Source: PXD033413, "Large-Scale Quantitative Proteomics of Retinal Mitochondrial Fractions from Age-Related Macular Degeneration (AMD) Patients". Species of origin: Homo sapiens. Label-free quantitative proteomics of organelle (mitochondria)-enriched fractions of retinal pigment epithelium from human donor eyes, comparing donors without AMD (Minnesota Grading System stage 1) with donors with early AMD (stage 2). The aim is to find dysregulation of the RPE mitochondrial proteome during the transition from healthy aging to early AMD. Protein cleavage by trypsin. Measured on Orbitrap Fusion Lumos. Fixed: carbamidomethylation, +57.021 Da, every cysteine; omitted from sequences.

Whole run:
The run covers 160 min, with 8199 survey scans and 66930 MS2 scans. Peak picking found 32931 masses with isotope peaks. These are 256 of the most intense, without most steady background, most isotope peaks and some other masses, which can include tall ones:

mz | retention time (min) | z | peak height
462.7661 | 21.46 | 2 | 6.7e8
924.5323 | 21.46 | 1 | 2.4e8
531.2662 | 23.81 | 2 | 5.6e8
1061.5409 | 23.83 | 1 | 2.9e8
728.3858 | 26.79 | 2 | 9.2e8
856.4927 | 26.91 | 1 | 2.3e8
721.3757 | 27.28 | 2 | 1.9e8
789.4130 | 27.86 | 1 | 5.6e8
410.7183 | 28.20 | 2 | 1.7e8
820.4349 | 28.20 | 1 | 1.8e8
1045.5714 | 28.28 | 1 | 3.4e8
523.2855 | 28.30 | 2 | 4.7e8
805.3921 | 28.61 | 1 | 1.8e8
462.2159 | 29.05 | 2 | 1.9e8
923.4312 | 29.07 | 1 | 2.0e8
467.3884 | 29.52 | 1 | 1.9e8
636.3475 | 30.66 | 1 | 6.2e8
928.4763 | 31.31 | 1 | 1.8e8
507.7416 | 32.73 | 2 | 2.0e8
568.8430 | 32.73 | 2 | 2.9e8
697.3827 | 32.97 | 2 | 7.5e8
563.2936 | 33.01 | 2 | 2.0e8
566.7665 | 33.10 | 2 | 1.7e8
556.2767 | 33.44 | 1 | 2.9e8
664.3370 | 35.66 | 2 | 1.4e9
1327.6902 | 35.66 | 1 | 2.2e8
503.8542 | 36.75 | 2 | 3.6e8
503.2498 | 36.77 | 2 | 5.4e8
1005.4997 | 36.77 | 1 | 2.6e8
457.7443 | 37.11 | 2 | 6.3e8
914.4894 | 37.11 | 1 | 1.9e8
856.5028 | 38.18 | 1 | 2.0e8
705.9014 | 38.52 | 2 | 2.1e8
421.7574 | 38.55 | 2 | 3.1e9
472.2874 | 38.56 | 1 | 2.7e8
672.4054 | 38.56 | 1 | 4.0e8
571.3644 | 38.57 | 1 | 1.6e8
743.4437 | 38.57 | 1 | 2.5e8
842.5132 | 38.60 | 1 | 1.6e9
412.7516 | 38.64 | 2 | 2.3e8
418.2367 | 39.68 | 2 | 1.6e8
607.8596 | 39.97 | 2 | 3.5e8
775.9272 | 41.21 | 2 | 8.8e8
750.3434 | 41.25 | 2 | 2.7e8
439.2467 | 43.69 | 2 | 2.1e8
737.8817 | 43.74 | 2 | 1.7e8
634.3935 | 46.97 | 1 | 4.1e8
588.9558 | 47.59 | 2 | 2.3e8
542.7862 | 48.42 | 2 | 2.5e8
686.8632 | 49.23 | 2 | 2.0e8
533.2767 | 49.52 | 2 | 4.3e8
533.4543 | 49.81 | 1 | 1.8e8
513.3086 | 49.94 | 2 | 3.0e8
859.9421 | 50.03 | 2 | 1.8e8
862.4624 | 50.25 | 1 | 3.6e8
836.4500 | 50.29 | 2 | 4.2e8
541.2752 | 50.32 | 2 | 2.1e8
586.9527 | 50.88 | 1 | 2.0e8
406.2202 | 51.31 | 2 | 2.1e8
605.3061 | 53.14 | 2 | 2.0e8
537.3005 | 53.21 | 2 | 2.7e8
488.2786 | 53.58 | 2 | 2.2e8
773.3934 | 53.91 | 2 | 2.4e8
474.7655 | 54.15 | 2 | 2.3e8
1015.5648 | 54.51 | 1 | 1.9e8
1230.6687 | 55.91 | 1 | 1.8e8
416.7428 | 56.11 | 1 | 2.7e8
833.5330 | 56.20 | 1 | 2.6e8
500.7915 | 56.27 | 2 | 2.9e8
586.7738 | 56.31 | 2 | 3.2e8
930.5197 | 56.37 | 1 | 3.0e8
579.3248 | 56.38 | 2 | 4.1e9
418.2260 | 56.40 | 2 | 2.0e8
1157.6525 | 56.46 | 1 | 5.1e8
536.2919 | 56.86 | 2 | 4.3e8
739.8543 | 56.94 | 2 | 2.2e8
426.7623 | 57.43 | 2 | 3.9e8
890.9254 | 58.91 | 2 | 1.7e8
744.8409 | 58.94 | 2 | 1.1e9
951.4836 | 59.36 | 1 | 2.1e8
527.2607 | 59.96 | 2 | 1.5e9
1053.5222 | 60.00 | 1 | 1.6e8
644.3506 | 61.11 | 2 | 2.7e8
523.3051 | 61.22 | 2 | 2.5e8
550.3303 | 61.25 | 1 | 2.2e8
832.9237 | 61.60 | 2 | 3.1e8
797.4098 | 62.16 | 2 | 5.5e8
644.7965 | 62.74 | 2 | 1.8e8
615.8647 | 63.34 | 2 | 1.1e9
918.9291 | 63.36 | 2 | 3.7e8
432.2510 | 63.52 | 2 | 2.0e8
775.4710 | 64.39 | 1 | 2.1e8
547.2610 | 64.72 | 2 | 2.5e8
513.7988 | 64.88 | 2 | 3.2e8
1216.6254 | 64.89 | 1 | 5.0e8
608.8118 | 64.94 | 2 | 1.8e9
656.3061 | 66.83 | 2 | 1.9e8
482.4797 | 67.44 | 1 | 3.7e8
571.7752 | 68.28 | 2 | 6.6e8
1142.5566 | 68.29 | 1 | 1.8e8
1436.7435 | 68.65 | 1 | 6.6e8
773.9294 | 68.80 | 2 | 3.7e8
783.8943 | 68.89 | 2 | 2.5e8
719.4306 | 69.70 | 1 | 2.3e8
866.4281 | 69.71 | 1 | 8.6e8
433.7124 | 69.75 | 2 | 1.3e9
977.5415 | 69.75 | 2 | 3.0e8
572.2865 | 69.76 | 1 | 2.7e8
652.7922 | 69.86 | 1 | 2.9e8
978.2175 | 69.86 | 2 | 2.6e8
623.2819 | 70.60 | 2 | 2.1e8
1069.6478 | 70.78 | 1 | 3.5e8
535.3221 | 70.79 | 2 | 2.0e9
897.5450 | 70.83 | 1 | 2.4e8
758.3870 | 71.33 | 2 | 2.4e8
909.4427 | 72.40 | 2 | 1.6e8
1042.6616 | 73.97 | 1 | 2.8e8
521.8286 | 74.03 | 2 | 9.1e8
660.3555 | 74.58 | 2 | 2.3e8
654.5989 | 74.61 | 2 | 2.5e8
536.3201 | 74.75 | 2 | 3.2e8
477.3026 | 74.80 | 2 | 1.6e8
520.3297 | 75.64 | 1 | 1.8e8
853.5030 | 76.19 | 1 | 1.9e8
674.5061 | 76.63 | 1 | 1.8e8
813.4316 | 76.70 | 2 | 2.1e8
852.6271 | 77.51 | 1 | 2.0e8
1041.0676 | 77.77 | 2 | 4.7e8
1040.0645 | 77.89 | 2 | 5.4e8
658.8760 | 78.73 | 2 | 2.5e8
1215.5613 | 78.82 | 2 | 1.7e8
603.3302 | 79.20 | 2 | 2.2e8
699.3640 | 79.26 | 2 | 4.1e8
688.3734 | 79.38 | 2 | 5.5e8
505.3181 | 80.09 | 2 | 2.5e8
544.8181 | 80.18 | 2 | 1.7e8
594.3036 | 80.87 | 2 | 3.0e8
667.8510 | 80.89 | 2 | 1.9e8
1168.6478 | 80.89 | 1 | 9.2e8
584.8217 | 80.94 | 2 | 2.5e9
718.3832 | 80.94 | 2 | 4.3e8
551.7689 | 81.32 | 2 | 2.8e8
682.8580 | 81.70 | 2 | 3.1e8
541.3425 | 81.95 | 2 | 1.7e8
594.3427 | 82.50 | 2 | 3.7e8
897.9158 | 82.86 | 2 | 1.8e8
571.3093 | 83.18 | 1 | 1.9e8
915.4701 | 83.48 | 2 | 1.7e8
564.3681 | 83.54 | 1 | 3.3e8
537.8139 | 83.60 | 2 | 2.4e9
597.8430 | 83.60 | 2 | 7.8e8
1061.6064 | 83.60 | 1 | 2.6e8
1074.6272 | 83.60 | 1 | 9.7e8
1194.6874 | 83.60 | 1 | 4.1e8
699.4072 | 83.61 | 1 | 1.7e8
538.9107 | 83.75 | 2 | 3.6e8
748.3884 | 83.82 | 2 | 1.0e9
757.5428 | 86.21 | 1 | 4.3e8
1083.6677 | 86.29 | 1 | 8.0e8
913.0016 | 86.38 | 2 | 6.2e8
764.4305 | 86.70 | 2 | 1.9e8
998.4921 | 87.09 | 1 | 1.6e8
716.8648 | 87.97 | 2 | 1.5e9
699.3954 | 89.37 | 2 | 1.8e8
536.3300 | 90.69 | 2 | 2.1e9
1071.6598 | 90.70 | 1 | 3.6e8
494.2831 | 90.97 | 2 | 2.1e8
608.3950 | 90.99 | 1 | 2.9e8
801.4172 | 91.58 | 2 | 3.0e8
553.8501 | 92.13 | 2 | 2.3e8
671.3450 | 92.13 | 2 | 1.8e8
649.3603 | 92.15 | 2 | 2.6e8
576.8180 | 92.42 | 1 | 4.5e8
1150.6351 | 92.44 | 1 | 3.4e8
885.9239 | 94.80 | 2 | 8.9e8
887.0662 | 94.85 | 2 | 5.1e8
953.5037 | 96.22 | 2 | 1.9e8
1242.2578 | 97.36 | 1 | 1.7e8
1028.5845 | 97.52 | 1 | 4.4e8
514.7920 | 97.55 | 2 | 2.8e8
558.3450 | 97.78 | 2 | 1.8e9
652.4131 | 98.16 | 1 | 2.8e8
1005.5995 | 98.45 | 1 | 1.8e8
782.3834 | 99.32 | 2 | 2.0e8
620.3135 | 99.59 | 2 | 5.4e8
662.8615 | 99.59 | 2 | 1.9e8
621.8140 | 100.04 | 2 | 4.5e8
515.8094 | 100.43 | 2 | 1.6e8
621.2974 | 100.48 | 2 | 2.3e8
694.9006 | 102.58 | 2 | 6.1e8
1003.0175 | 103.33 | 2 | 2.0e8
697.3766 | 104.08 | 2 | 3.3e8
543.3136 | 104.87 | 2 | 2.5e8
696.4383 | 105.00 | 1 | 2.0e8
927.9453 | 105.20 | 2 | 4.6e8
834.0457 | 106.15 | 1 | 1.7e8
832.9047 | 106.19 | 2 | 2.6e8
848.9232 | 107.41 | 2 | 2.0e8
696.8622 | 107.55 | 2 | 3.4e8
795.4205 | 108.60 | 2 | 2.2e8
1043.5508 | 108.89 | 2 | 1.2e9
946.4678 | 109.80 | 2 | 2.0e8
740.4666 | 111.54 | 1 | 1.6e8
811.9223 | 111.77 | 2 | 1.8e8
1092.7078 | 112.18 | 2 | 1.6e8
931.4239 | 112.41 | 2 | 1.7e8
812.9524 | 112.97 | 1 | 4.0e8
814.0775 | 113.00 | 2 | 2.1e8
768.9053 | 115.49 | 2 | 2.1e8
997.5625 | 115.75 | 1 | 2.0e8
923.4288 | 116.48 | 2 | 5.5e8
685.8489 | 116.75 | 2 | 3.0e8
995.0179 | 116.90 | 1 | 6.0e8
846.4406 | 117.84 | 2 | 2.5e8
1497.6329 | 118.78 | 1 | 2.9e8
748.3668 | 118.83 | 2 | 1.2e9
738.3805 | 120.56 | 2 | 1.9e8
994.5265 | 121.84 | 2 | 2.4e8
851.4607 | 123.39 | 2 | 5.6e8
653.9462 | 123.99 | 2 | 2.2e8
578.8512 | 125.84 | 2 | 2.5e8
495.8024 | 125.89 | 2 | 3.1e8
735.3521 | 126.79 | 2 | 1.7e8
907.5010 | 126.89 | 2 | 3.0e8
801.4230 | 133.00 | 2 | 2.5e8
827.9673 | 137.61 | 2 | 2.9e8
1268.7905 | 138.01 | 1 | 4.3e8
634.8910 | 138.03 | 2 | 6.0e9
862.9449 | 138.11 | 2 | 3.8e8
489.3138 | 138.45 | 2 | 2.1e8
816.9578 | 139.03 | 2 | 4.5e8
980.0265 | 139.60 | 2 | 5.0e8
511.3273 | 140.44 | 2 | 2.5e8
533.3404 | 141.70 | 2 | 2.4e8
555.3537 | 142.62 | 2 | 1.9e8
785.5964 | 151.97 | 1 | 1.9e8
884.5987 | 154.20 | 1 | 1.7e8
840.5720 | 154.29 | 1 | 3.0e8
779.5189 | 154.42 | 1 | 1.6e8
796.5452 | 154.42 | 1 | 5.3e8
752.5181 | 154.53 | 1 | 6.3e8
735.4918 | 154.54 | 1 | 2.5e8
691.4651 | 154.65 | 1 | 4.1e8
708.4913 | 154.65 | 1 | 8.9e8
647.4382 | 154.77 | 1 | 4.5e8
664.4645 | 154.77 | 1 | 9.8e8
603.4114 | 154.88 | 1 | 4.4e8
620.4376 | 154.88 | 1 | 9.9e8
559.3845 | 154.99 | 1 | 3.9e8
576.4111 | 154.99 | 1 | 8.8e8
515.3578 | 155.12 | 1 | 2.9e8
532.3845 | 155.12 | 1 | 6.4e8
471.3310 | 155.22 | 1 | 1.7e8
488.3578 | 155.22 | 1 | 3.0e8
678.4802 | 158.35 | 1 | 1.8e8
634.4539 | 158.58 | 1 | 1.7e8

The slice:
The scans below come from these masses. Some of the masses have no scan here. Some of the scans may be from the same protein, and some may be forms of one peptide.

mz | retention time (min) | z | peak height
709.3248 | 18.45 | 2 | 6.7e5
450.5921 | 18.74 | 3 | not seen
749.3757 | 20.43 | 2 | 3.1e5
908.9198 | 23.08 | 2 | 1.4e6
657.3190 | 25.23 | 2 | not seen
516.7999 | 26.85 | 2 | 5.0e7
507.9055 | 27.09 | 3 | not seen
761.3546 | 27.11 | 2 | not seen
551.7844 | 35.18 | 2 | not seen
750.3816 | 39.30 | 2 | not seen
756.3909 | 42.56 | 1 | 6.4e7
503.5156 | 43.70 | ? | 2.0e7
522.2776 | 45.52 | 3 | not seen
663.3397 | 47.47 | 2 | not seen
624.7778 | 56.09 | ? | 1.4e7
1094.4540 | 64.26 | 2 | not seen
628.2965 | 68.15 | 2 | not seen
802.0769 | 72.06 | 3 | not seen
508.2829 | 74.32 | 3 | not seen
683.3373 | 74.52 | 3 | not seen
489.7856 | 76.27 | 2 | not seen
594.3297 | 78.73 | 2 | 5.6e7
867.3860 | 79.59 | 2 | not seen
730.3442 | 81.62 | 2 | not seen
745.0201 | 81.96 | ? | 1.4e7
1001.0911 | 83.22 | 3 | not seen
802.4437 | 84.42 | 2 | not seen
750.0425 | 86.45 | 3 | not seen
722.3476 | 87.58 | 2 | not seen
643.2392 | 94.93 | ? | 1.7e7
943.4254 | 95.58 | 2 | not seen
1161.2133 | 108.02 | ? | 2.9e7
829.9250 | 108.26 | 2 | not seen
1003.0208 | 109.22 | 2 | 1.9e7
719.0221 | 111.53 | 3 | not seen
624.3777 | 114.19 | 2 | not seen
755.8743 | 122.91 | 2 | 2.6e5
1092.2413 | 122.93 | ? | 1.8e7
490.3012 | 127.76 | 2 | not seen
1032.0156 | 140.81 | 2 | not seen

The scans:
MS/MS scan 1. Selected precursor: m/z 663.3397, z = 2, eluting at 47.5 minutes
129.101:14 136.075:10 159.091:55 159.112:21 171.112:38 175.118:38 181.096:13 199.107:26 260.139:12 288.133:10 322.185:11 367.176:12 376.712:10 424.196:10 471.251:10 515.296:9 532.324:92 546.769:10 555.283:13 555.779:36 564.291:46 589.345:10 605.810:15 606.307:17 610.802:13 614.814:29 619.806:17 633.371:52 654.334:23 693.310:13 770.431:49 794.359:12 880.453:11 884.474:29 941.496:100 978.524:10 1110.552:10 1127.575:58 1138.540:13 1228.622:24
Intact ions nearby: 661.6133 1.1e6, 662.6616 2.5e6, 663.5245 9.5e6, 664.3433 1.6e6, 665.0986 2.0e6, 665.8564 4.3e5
Fragment annotation: nothing assigned
Best hit: no confident match

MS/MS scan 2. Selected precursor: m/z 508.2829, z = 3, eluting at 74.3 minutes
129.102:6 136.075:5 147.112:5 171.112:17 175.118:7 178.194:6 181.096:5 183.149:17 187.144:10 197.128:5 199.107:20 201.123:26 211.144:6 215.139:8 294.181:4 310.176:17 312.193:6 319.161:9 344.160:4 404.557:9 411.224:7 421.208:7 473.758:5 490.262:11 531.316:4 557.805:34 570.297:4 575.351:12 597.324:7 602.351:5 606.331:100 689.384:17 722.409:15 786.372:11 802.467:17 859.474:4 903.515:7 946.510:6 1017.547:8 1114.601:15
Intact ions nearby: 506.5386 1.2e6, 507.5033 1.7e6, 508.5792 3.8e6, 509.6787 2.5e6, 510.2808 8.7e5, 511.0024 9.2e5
Fragment annotation: a2 171.112, y1 175.118, b2-H2O 181.096, int. PI-CO 183.149, b2 199.107, int. SL 201.123, int. PI 211.144, b3-H2O 294.181, b3 312.193, y11+++ 404.557, y8++ 473.758, y10++ 557.805, y5 575.351, y11-H2O++ 597.324, y11++ 606.331, y7 859.474, y8 946.510, y9 1017.547, y10 1114.601
Best hit: TPIPPASHFSLSLR (very high, 99%)

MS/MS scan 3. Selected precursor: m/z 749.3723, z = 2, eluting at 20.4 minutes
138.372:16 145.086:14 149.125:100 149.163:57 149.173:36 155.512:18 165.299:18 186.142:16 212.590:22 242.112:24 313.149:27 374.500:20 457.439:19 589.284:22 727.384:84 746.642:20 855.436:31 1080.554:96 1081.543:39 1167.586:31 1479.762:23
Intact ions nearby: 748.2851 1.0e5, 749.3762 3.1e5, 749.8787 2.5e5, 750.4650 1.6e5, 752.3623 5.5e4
Fragment annotation: b3-H2O 242.112, b4-H2O 313.149, y6 727.384, y7 855.436, y9 1080.554, y10 1167.586
Best hit: SATASPQQPQAQQR (high, 90%)

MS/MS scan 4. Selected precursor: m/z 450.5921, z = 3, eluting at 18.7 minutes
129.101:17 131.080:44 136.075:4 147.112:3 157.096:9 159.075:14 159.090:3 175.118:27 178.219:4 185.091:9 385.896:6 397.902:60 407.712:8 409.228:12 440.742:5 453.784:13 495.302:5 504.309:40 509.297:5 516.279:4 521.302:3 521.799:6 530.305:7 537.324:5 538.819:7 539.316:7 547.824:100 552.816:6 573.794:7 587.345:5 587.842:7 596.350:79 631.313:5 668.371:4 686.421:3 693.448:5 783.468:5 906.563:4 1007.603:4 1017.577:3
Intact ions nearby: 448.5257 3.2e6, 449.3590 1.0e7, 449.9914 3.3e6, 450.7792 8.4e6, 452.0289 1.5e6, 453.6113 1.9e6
Fragment annotation: int. GV-CO 129.101, a2 131.080, int. GV 157.096, b2 159.075, y1 175.118, int. PS 185.091, y11+++ 397.902, y3 409.228, y8++ 453.784, y9-H2O++ 495.302, y9++ 504.309, y4 537.324, y10-H2O++ 538.819, y10-NH3++ 539.316, y10++ 547.824, y11-H2O++ 587.345, y11-NH3++ 587.842, y11++ 596.350, y5 693.448, y8 906.563, y9 1007.603
Best hit: SAPSTGGVK[+28.0313]KPHR (high, 85%); or other (very low, 15%)

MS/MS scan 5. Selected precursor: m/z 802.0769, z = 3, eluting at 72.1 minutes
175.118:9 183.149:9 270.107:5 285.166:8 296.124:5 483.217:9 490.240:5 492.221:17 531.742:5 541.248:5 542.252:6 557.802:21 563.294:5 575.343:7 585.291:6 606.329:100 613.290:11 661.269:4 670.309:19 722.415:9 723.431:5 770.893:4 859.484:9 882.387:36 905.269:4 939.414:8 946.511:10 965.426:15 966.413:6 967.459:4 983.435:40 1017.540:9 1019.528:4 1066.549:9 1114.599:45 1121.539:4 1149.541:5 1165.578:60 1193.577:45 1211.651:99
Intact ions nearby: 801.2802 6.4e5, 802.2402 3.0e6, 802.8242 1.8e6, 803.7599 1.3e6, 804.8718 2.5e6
Relative to scan 2, the neutral mass is about 881.38 Da heavier. Shared peaks include that scan's y1, y5, y7, y8, y9, y10, y10++ and y11++. Shifted by that mass: scan 2's b3 to 1193.577 (b11 here).
Fragment annotation: y1 175.118, int. GPD 270.107, b2 285.166, b9-H2O++ 483.217, int. PPASH 490.240, b9++ 492.221, b10-H2O++ 531.742, b4 542.252, y10++ 557.802, y5 575.343, a5 585.291, y11++ 606.329, b5 613.290, b6 670.309, y6 722.415, y7 859.484, b8 882.387, y8 946.511, b9-H2O 965.426, b9-NH3 966.413, b9 983.435, y9 1017.540, y10 1114.599, a11 1165.578, b11 1193.577, y11 1211.651
Best hit: RQPCAGPDTPIPPASHFSLSLR (very high, 99%)

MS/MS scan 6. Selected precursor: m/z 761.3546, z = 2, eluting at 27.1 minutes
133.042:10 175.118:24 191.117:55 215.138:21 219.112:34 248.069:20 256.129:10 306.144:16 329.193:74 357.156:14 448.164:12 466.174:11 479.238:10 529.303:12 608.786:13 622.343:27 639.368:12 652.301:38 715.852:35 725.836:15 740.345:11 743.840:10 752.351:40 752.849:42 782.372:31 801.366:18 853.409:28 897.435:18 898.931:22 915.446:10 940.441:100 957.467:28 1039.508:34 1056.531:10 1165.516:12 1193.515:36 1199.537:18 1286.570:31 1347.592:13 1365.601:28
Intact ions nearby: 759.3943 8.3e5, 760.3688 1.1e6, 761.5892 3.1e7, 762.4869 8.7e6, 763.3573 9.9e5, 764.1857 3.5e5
Fragment annotation: Imm-C(cam) 133.042, y1 175.118, a2 191.117, b2 219.112, int. SC 248.069, b3 306.144, y3 329.193, b4-H2O 448.164, b4 466.174, y9++ 479.238, y11++ 608.786, y6-NH3 622.343, y6 639.368, y12++ 652.301, y13++ 725.836, precursor-H2O++ 752.351, precursor-H2O++ isotope 752.849, y7-NH3 782.372, y8-NH3 853.409, y9-NH3 940.441, y9 957.467, y10-NH3 1039.508, y10 1056.531, a11 1165.516, b11 1193.515, y11-NH3 1199.537, y12-NH3 1286.570, b13 1347.592
Best hit: AFSCVSACGPRPGR (very high, 99%)

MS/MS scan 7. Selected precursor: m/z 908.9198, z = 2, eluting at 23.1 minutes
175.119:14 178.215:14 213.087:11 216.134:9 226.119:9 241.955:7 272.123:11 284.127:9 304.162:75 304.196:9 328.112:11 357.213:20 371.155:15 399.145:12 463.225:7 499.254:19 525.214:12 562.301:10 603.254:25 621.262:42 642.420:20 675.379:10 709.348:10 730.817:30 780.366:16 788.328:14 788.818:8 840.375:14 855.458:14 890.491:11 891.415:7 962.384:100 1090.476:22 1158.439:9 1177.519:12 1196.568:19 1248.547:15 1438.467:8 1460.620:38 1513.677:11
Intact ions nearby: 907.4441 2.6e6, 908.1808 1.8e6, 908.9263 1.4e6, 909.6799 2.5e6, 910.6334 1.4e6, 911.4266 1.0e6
Fragment annotation: y1 175.119, int. DP 213.087, int. SK 216.134, y2 304.162, int. DPD 328.112, b3 357.213, int. PDAS 371.155, y4-H2O 603.254, y4 621.262, b7-H2O 709.348, y12++ 730.817, y13++ 788.328, b8 855.458, y7 962.384, y8 1090.476, y9 1177.519, b11 1196.568, y10 1248.547, y12 1460.620, b13 1513.677
Best hit: IKDPDASKPEDW[+15.9949]DER (moderate, 75%); or other (very low, 25%)

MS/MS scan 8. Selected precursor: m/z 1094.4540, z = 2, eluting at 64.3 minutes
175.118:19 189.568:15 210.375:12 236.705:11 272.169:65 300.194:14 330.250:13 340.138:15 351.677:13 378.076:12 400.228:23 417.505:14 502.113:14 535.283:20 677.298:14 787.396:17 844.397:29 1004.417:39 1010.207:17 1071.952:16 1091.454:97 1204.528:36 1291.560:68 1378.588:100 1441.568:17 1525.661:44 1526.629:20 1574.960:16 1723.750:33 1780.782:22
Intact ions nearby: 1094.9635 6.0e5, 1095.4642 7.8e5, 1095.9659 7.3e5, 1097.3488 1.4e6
Fragment annotation: y1 175.118, y2 272.169, y3 400.228, y7 787.396, y8 844.397, y9 1004.417, y10 1091.454, y11 1204.528, y12 1291.560, y13 1378.588, y14 1525.661, y16 1723.750, y17 1780.782
Best hit: SCCGPTFSSLSCGGGCLQPR (high, 90%)

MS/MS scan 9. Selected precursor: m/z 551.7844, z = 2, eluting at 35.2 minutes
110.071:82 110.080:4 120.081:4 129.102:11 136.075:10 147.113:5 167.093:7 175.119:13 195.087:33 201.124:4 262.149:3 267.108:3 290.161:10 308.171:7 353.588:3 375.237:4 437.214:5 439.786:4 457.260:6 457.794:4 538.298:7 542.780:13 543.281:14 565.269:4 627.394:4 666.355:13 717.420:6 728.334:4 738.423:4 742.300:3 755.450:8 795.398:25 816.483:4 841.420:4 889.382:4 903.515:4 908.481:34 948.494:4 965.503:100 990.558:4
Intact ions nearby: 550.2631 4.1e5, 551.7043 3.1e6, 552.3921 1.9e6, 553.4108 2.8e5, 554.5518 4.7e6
Fragment annotation: Imm-H 110.071, Imm-Y 136.075, a2 167.093, y1 175.119, b2 195.087, int. LS 201.124, y2 262.149, b3-H2O 290.161, b3 308.171, y3 375.237, b4 437.214, y4 538.298, precursor-H2O++ 542.780, precursor-H2O++ isotope 543.281, b5 565.269, y5 666.355, b6 728.334, y6 795.398, b7 841.420, y7 908.481, y8 965.503
Best hit: HGLEQYLSR (very high, 99%)

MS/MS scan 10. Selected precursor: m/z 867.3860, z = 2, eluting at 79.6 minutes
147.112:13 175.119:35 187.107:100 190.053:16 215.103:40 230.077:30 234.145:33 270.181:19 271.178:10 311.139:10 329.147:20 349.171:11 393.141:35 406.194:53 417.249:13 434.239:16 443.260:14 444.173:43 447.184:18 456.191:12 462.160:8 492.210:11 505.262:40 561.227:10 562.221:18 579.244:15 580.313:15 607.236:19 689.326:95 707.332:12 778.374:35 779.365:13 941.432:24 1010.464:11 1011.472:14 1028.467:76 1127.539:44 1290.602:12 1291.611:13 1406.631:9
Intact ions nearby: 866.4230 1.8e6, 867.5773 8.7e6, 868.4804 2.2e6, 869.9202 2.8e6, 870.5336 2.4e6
Fragment annotation: y1 147.112, a2 187.107, b2 215.103, int. ND 230.077, y2 234.145, b3 329.147, y3 349.171, int. NDY 393.141, y4 406.194, b4 444.173, int. VNDY 492.210, y5 505.262, a5 579.244, b5 607.236, y6-H2O 689.326, y6 707.332, y7 778.374, y8 941.432, y9-H2O 1010.464, y9 1028.467, y10 1127.539, y11 1290.602, y11 isotope 1291.611
Best hit: DVNDYVSYAW[+15.9949]VGDSK (high, 90%)

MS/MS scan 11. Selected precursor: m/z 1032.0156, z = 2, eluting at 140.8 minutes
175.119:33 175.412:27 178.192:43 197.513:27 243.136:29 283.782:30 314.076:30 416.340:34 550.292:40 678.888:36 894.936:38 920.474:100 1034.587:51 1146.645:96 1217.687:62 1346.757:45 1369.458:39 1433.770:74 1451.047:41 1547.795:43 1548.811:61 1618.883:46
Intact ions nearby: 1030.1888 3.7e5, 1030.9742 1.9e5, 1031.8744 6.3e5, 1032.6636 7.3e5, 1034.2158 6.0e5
Fragment annotation: y1 175.119, y4 550.292, y7 920.474, y9 1146.645, y10 1217.687, y11 1346.757, y12 1433.770, y13 1547.795, y13 isotope 1548.811
Best hit: SDLEANSEALIQEIDFLR (high, 90%)

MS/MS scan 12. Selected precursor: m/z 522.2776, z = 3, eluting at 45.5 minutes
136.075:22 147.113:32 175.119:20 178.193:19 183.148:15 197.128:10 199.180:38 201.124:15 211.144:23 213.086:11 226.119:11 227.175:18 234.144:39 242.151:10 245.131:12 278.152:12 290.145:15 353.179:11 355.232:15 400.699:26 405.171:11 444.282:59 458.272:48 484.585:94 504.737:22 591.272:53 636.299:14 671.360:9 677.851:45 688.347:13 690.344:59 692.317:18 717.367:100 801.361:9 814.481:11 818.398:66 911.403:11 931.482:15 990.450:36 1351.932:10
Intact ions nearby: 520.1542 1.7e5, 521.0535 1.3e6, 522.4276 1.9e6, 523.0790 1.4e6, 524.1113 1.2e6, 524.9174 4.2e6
Fragment annotation: nothing assigned
Best hit: no confident match
Seems to contain ions of: LLQVSVDDR, charge 2, m/z 522.79; its peaks: y1 175.119, b2 227.175, y2 290.145, b3 355.232, y3 405.171, y5 591.272, y6 690.344, y7 818.398, y8 931.482

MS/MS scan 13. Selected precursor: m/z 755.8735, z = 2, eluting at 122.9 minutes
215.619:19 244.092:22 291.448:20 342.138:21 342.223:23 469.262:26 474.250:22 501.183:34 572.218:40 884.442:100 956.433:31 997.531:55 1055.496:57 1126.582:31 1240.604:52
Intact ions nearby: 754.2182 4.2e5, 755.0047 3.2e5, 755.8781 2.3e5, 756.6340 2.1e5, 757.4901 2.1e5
Fragment annotation: int. NE 244.092, y3 469.262, y6 884.442, y7 997.531, y8 1126.582, y9 1240.604
Best hit: AAQNEIWQTFFR (high, 90%)

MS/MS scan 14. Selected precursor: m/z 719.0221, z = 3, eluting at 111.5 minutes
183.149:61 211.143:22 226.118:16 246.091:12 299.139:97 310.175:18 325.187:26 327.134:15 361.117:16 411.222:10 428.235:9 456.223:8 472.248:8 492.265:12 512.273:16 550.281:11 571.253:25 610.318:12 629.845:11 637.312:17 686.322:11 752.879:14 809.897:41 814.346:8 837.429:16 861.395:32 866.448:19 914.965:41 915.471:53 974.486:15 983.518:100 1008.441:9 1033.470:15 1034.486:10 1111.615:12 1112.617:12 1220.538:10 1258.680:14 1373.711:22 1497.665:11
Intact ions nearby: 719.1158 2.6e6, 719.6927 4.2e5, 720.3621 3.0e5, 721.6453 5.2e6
Fragment annotation: int. PI-CO 183.149, int. PI 211.143, int. NM 246.091, a2 299.139, y2 310.175, int. PIN 325.187, b2 327.134, int. NMD 361.117, y3 411.222, y8++ 492.265, y4 512.273, int. PINMD 571.253, y15+++ 610.318, y10++ 629.845, y12++ 752.879, y13++ 809.897, y14++ 866.448, y15++ 914.965, y15++ isotope 915.471, y8 983.518, y9 1111.615, y9 isotope 1112.617, y10 1258.680, y11 1373.711
Best hit: YYPINMDFKPNFITTYK (very high, 99%)

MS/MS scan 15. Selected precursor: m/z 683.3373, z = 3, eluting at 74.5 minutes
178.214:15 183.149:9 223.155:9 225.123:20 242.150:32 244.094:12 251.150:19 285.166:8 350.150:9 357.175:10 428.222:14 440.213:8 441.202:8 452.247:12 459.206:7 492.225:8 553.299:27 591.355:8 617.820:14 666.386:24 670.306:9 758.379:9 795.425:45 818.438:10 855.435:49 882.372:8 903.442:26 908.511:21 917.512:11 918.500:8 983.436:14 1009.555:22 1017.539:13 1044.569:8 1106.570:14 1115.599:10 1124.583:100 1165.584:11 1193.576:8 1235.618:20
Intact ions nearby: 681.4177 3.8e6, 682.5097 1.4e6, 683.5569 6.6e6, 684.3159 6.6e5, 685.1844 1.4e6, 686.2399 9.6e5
Relative to scan 5, this peptide measures about 356.22 Da lighter. Shared peaks include scan 5's b2, b6, b8, b9, b9++ and b11. Moved by the same mass, divided by the ion's charge: that scan's y10 to 758.379 (y7 here), y11 to 855.435 (y8 here), y11++ to 428.222 (y8++ here).
Fragment annotation: b2 285.166, y8++ 428.222, b9++ 492.225, b6 670.306, y7 758.379, y8 855.435, b8 882.372, b9 983.436, a11 1165.584, b11 1193.576
Best hit: RQPCAGPDTPIPPASHFSL (high, 90%)

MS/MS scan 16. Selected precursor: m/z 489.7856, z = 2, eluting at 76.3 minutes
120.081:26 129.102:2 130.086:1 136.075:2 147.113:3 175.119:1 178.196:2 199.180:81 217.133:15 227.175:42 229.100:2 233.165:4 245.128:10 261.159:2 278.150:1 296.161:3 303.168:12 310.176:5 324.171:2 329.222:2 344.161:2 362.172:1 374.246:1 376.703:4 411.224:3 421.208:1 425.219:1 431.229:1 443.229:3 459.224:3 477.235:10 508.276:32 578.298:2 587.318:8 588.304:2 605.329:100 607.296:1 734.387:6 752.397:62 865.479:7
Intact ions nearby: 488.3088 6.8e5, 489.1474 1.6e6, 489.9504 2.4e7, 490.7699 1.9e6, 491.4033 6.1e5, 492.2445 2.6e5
Fragment annotation: Imm-F 120.081, y1-H2O 129.102, y1-NH3 130.086, Imm-Y 136.075, y1 147.113, a2 199.180, int. FP-CO 217.133, b2 227.175, int. LF-CO 233.165, int. FP 245.128, int. LF 261.159, int. PPT-H2O 278.150, int. PPT 296.161, y5++ 303.168, y2 310.176, int. PTY-H2O 344.161, int. PTY 362.172, b3 374.246, y6++ 376.703, y3 411.224, int. FPPT 443.229, int. PPTY 459.224, y4 508.276, y5-H2O 587.318, y5-NH3 588.304, y5 605.329, y6-H2O 734.387, y6 752.397, y7 865.479
Best hit: LLFPPTYK (very high, 99%)

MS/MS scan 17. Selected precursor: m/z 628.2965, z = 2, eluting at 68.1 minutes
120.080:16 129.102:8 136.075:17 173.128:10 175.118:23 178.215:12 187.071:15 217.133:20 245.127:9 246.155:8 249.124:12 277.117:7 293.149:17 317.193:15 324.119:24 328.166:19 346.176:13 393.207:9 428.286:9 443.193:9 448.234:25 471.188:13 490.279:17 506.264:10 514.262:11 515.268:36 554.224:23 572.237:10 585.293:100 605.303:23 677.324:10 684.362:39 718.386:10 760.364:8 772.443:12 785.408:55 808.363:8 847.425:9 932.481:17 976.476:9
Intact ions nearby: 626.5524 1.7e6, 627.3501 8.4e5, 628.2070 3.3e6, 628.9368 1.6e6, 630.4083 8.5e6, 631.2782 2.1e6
Fragment annotation: Imm-F 120.080, y1 175.118, int. PF-CO 217.133, int. PF 245.127, y2 246.155, int. FT 249.124, y5++ 293.149, y3 317.193, b3 324.119, int. PFT-H2O 328.166, int. PFT 346.176, y7++ 393.207, a4 443.193, y4 448.234, b4 471.188, y9-H2O++ 506.264, y9++ 515.268, b5-H2O 554.224, b5 572.237, y5 585.293, y6 684.362, y7 785.408, b7 808.363, y8 932.481
Best hit: [-17.0265]-QDPFTVHMAAR (very high, 99%)

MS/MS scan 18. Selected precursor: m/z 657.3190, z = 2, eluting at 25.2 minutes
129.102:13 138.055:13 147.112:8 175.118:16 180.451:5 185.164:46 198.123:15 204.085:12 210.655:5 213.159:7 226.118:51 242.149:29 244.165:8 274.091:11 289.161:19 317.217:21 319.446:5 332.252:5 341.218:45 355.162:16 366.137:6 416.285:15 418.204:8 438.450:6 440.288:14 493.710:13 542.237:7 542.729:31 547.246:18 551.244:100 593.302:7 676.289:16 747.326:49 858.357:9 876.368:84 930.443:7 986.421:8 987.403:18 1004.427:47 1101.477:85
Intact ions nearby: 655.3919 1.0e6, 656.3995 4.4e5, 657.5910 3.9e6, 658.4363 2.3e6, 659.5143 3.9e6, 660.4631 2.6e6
Fragment annotation: y1 175.118, a2 185.164, int. PQ-CO 198.123, b2 213.159, int. PQ 226.118, y2 289.161, int. PQE 355.162, y3 418.204, y8-H2O++ 493.710, y9-H2O++ 542.237, y9-NH3++ 542.729, y4 547.246, y9++ 551.244, y5 676.289, y6 747.326, y7-H2O 858.357, y7 876.368, y8-H2O 986.421, y8-NH3 987.403, y8 1004.427, y9 1101.477
Best hit: VLPQEAEEENR (very high, 99%)

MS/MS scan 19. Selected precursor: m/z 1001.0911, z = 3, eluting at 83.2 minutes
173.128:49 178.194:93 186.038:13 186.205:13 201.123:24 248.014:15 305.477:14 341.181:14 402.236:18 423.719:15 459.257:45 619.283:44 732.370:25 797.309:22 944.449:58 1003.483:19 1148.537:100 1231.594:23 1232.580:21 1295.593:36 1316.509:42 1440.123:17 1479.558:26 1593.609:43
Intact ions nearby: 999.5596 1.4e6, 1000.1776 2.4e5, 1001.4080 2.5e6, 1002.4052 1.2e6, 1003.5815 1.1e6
Fragment annotation: a2 173.128, b2 201.123, y4 402.236, y5 459.257, y6 619.283, y7 732.370, b14++ 797.309, y9 944.449, y11 1148.537, b12 1316.509, b13 1479.558, b14 1593.609
Best hit: SLDQTDMHGDSEYNIM[+15.9949]FGPDICGPGTK (high, 90%)

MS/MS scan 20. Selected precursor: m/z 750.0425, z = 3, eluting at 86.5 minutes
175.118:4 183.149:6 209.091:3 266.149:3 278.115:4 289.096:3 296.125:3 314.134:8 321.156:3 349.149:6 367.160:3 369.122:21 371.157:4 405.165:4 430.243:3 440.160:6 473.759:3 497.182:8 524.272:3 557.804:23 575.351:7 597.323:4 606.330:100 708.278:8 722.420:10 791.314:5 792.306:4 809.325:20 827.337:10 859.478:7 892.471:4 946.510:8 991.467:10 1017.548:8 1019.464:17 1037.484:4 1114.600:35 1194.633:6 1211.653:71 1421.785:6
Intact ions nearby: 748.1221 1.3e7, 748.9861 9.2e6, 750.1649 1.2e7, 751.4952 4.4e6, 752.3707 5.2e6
Against scan 5, the neutral mass is about 156.10 Da lighter. The peaks in common include that scan's y6, y7, y8, y9, y10, y10++, y11 and y11++. Shifted by that mass: scan 5's b9 to 827.337 (b8 here).
Fragment annotation: y1 175.118, b2-NH3 209.091, int. PPA 266.149, int. CAG 289.096, int. PDT-H2O 296.125, int. PDT 314.134, b3-NH3 369.122, int. GPDT 371.157, y7++ 430.243, b4-NH3 440.160, y8++ 473.759, b5-NH3 497.182, int. PDTPI 524.272, y10++ 557.804, y5 575.351, y11-H2O++ 597.323, y11++ 606.330, b7-H2O 708.278, y6 722.420, b8-H2O 809.325, b8 827.337, y7 859.478, y8 946.510, y9 1017.548, b10-H2O 1019.464, y10 1114.600, y11-NH3 1194.633, y11 1211.653, y13 1421.785
Best hit: QPCAGPDTPIPPASHFSLSLR (high, 90%)

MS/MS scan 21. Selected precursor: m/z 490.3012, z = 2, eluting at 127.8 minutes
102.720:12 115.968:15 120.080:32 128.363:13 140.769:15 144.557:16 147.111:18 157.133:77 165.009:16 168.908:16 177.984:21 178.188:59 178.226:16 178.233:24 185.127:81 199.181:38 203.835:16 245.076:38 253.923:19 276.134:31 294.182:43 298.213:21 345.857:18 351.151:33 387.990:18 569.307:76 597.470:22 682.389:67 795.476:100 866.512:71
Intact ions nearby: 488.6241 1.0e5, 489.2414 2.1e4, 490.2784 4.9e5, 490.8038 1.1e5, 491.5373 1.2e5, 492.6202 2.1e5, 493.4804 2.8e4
Fragment annotation: Imm-F 120.080, y1 147.111, a2 157.133, b2 185.127, int. GFA 276.134, y2 294.182, b3 298.213, y5 569.307, y6 682.389, y7 795.476, y8 866.512
Best hit: IAILGFAFK (very high, 99%)

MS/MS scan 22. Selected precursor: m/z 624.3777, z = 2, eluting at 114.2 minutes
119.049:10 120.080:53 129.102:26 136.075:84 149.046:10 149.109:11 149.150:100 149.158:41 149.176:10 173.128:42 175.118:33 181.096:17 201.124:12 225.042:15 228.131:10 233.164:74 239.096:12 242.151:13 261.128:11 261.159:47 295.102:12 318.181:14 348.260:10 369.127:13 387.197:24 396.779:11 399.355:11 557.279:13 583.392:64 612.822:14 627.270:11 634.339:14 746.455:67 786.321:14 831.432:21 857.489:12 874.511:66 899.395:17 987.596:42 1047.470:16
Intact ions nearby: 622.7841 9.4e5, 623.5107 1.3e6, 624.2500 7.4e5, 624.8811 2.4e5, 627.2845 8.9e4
Fragment annotation: Imm-F 120.080, Imm-Y 136.075, y1 175.118, a2 233.164, int. IQ 242.151, b2 261.159, y5 583.392, y6 746.455, y7-NH3 857.489, y7 874.511, y8 987.596
Best hit: LFIQYPVLVR (very high, 99%)

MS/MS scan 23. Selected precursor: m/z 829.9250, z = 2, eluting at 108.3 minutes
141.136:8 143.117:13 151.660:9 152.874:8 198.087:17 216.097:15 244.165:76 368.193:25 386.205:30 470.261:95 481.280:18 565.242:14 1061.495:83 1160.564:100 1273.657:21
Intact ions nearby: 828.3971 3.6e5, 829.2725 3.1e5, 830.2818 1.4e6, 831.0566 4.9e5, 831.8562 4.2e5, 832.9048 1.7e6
Fragment annotation: a2 143.117, int. NT-H2O 198.087, int. NT 216.097, y2 244.165, b4-H2O 368.193, b4 386.205, y4 470.261, b5-H2O 481.280, y9 1061.495, y10 1160.564, y11 1273.657
Best hit: GINTLVTYD[-18.0106]MVPEPK (very low, 25%); or GINTLVT[-18.0106]YDMVPEPK (very low, 10%); or other (moderate, 65%)

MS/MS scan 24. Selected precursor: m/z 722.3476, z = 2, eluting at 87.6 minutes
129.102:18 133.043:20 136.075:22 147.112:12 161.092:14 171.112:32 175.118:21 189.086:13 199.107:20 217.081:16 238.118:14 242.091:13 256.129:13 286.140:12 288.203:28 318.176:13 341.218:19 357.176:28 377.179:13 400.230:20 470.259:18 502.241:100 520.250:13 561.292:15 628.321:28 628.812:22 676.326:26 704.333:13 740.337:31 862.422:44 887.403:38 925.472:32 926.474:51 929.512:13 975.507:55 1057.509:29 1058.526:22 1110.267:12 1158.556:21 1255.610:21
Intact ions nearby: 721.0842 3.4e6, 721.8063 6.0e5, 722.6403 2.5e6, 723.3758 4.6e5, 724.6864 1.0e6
Fragment annotation: y1-H2O 129.102, Imm-Y 136.075, y1 147.112, a2 161.092, b2 189.086, int. PTG-H2O 238.118, int. PTG 256.129, b3 286.140, y3 318.176, int. TPTG 357.176, y4-H2O 502.241, y4 520.250, y6 740.337, y7 887.403, y9 1057.509, y10 1158.556, y11 1255.610
Best hit: STPTGLFGYW[+15.9949]GNK (high, 90%)

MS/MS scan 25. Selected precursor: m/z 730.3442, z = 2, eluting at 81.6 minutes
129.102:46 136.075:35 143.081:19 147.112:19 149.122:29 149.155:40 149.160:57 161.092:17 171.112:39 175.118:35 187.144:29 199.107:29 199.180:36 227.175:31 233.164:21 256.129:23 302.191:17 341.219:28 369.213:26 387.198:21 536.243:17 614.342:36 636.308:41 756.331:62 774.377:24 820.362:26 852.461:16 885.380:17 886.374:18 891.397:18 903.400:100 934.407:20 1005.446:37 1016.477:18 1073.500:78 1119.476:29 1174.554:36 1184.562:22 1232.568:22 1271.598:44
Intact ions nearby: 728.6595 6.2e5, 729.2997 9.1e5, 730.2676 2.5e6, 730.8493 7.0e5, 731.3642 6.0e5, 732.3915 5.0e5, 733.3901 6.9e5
Relative to scan 24, this peptide measures about 15.99 Da heavier. Shared peaks include scan 24's y1. Moved by the same mass: that scan's y4 to 536.243, y6 to 756.331, y7 to 903.400, y9 to 1073.500, y10 to 1174.554.
Fragment annotation: y1-H2O 129.102, Imm-Y 136.075, y1 147.112, a2 161.092, int. PTG 256.129, int. PTGL 369.213, y4 536.243, y11++ 636.308, y6 756.331, y7-NH3 886.374, y7 903.400, y8 1016.477, y9 1073.500, y10 1174.554, y11 1271.598
Best hit: STPTGLFGYW[+31.9898]GNK (high, 85%); or other (very low, 15%)

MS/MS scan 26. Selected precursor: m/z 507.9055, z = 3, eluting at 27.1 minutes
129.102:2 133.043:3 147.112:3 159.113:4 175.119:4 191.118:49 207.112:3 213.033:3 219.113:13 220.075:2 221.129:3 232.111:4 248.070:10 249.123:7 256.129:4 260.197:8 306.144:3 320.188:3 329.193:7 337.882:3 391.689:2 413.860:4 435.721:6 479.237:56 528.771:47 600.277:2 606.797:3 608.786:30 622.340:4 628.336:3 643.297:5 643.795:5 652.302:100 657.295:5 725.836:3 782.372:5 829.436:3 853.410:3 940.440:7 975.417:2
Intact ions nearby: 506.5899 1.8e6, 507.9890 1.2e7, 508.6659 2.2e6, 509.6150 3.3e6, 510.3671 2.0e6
The same neutral mass as scan 6, in a different charge state and at about the same time. The peaks in common include that scan's b2, b3, y1, y3, y9++, y11++, y12++ and y13++.
Fragment annotation: Imm-C(cam) 133.043, y1 175.119, a2 191.118, b2 219.113, int. SC-CO 220.075, int. SC 248.070, b3 306.144, y6++ 320.188, y3 329.193, y7-NH3++ 391.689, y8++ 435.721, y9++ 479.237, y10++ 528.771, y11-NH3++ 600.277, y11++ 608.786, y6-NH3 622.340, y12-H2O++ 643.297, y12-NH3++ 643.795, y12++ 652.302, y13++ 725.836, y7-NH3 782.372, y8-NH3 853.410, y9-NH3 940.440
Best hit: AFSCVSACGPRPGR (very high, 99%)

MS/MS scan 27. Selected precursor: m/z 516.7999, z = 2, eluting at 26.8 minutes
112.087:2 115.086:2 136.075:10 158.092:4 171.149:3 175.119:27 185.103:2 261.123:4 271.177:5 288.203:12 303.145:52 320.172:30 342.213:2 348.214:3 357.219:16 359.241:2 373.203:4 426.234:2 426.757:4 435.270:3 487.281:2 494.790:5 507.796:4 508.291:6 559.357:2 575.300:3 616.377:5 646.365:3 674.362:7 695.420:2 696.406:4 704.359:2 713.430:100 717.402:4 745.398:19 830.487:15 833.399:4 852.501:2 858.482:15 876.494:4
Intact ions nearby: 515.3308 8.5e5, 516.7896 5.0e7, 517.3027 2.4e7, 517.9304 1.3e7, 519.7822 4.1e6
Fragment annotation: Imm-R-NH3 112.087, Imm-Y 136.075, y1-NH3 158.092, y1 175.119, y2-NH3 271.177, y2 288.203, b2-NH3 303.145, b2 320.172, y3-NH3 342.213, y7-H2O++ 348.214, y7++ 357.219, y3 359.241, b7++ 373.203, int. PGTVA 426.234, y8-NH3++ 426.757, y8++ 435.270, precursor-H2O++ 507.796, precursor-NH3++ 508.291, y5 559.357, y6 616.377, a6 646.365, b6 674.362, y7-H2O 695.420, y7-NH3 696.406, y7 713.430, a7 717.402, b7 745.398, a8 830.487, y8-NH3 852.501, b8 858.482
Best hit: YRPGTVALR (very high, 99%)

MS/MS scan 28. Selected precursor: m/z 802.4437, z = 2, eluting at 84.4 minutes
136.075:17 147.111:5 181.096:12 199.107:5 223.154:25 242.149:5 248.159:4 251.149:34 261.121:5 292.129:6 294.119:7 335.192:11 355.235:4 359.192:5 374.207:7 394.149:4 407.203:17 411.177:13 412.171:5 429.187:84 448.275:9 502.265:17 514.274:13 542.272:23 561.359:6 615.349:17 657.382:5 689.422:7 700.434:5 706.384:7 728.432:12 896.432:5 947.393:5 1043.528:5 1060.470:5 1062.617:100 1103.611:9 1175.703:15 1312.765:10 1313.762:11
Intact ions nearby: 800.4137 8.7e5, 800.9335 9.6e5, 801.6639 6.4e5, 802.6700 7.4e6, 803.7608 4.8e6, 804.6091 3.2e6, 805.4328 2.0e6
Fragment annotation: Imm-Y 136.075, y1 147.111, int. HL-CO 223.154, int. IQ 242.149, y2 248.159, int. HL 251.149, int. PY 261.121, b2 292.129, y3 335.192, int. IQI 355.235, int. LPY 374.207, b3-H2O 411.177, b3 429.187, y4 448.275, int. PYIQ 502.265, a4 514.274, b4 542.272, y5 561.359, int. PYIQI 615.349, y6 689.422, int. PYIQIL 728.432, b8 1043.528, y9 1062.617, y10 1175.703, y11 1312.765, y11 isotope 1313.762
Best hit: YQHLPYIQILSTK (very high, 99%)

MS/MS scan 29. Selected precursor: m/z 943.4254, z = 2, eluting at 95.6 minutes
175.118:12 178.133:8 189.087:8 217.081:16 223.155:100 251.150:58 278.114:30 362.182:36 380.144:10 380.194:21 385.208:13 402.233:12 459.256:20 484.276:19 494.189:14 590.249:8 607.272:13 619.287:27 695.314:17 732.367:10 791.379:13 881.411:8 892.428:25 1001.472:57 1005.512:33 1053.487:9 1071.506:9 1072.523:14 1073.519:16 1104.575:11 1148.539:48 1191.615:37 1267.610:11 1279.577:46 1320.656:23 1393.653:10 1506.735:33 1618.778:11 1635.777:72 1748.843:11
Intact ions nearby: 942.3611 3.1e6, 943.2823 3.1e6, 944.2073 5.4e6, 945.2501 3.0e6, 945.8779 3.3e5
Relative to scan 19, the neutral mass is about 1115.42 Da lighter. The peaks in common include scan 19's y4, y5, y6, y7 and y11.
Fragment annotation: a2 189.087, b2 217.081, b3 380.144, y4-NH3 385.208, y4 402.233, y5 459.256, b4 494.189, b5-NH3 590.249, b5 607.272, y6 619.287, y7 732.367, y10 1001.472, y11 1148.539, y12 1279.577
Best hit: SEYNIMFGPDICGPGTK (very high, 99%)

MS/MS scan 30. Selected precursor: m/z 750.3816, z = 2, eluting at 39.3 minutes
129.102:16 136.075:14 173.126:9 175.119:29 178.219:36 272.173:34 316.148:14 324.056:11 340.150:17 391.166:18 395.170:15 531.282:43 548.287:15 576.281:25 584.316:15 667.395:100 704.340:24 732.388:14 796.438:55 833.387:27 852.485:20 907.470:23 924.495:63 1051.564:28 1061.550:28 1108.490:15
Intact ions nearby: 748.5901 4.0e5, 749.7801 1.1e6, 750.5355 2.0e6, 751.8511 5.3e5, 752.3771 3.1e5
Fragment annotation: y1 175.119, y2 272.173, b3 340.150, int. HQE 395.170, y10++ 531.282, a5 548.287, b5 576.281, y7 667.395, b6 704.340, y8 796.438, b7 833.387, y9-NH3 907.470, y9 924.495, y10 1061.550
Best hit: [-17.0265]-QVEVHQEPGAAVPR (very high, 99%)

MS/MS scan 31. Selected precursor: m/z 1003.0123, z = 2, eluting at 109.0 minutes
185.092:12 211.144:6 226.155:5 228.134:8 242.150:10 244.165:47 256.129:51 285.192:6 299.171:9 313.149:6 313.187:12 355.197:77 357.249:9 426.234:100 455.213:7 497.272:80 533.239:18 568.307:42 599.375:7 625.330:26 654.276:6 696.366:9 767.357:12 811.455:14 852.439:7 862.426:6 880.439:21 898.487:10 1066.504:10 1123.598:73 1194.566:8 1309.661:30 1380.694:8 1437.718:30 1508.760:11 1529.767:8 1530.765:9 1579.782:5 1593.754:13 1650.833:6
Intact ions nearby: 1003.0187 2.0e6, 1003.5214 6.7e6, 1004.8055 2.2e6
Fragment annotation: b2 185.092, int. LP 211.144, y2-H2O 226.155, a3 228.134, int. AAV 242.150, y2 244.165, b3 256.129, int. PQS 313.149, int. AAVA 313.187, b4 355.197, y3 357.249, b5 426.234, int. PDEL 455.213, b6 497.272, b7 568.307, y5 599.375, b8 625.330, int. PQSPDE 654.276, b9 696.366, y7 811.455, y8 898.487, y10 1123.598, b14 1194.566, y12 1309.661, y13 1380.694, y14 1437.718, y15 1508.760, y16 1579.782, y17 1650.833
Best hit: [+42.0106]-AAAVAAAGAGEPQSPDELLPK (very high, 99%)

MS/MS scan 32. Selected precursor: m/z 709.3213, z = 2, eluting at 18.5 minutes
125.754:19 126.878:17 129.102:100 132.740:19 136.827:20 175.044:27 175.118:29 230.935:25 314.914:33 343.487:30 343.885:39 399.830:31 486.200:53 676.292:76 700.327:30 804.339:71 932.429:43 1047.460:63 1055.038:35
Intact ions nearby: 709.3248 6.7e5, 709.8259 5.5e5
Fragment annotation: y1 175.118, b4 486.200, y5 676.292, precursor-H2O++ 700.327, y6 804.339, y7 932.429, y8 1047.460
Best hit: [-17.0265]-QMKDKQDEEQR (very high, 99%)

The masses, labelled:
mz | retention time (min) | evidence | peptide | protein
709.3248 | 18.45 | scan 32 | [-17.0265]-QMKDKQDEEQR | CALR
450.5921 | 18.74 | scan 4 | SAPSTGGVK[+28.0313]KPHR | H3-3A
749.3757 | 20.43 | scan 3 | SATASPQQPQAQQR | SORBS1 (or a close relative)
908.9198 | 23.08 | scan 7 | IKDPDASKPEDW[+15.9949]DER (uncertain) | CALR, if the peptide is right
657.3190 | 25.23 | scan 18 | VLPQEAEEENR | STARD3NL
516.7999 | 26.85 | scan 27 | YRPGTVALR | H3-3A (or a close relative)
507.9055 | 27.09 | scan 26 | AFSCVSACGPRPGR | -
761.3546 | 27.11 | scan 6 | AFSCVSACGPRPGR | -
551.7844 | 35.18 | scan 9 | HGLEQYLSR | CAMLG
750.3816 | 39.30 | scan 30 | [-17.0265]-QVEVHQEPGAAVPR | SLC38A10
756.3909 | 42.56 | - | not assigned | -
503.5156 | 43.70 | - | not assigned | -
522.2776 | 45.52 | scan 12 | not assigned | -
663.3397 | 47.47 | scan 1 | not assigned | -
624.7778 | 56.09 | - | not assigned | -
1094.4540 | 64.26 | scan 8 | SCCGPTFSSLSCGGGCLQPR | -
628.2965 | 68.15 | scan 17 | [-17.0265]-QDPFTVHMAAR | ATP6V1H
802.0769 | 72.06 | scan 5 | RQPCAGPDTPIPPASHFSLSLR | INPP5K
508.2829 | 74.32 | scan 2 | TPIPPASHFSLSLR | INPP5K
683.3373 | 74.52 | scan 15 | RQPCAGPDTPIPPASHFSL | INPP5K
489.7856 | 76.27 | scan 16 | LLFPPTYK | INPP5K
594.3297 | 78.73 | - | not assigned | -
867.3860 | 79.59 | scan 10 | DVNDYVSYAW[+15.9949]VGDSK | INPP5K
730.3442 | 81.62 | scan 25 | STPTGLFGYW[+31.9898]GNK | INPP5K
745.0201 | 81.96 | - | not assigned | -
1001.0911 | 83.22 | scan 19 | SLDQTDMHGDSEYNIM[+15.9949]FGPDICGPGTK | CALR
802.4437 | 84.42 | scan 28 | YQHLPYIQILSTK | INPP5K
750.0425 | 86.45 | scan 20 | QPCAGPDTPIPPASHFSLSLR | INPP5K
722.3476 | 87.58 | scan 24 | STPTGLFGYW[+15.9949]GNK | INPP5K
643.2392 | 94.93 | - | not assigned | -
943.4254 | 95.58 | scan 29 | SEYNIMFGPDICGPGTK | CALR
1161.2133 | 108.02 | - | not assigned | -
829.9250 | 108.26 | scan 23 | GINTLVTYD[-18.0106]MVPEPK (only a guess) | COX5A, if the peptide is right
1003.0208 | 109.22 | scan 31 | [+42.0106]-AAAVAAAGAGEPQSPDELLPK | TOMM22
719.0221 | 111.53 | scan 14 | YYPINMDFKPNFITTYK | SLC4A5
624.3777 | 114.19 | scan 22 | LFIQYPVLVR | DEPDC5
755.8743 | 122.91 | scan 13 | AAQNEIWQTFFR | TCIRG1
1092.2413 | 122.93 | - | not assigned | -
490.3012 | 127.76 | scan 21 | IAILGFAFK | UGDH
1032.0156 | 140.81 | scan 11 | SDLEANSEALIQEIDFLR | -

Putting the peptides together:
- Scans 2, 5, 10, 15, 16, 20, 24, 25 and 28: 8 peptides of Inositol polyphosphate 5-phosphatase K (INPP5K, Q9BT40). These scans cover residues 104-129, 241-248, 277-298 and 372-386 of its 448 residues.
- Scans 4 and 27: 2 peptides of Histone H3.3 (H3-3A, P84243). These scans cover residues 29-50 of its 136 residues. 1 of the peptides could also come from a close relative.
- Scans 19, 29 and 32: 3 peptides of Calreticulin (CALR, P27797). These scans cover residues 116-142 and 356-366 of its 417 residues. Scan 7 may belong here too.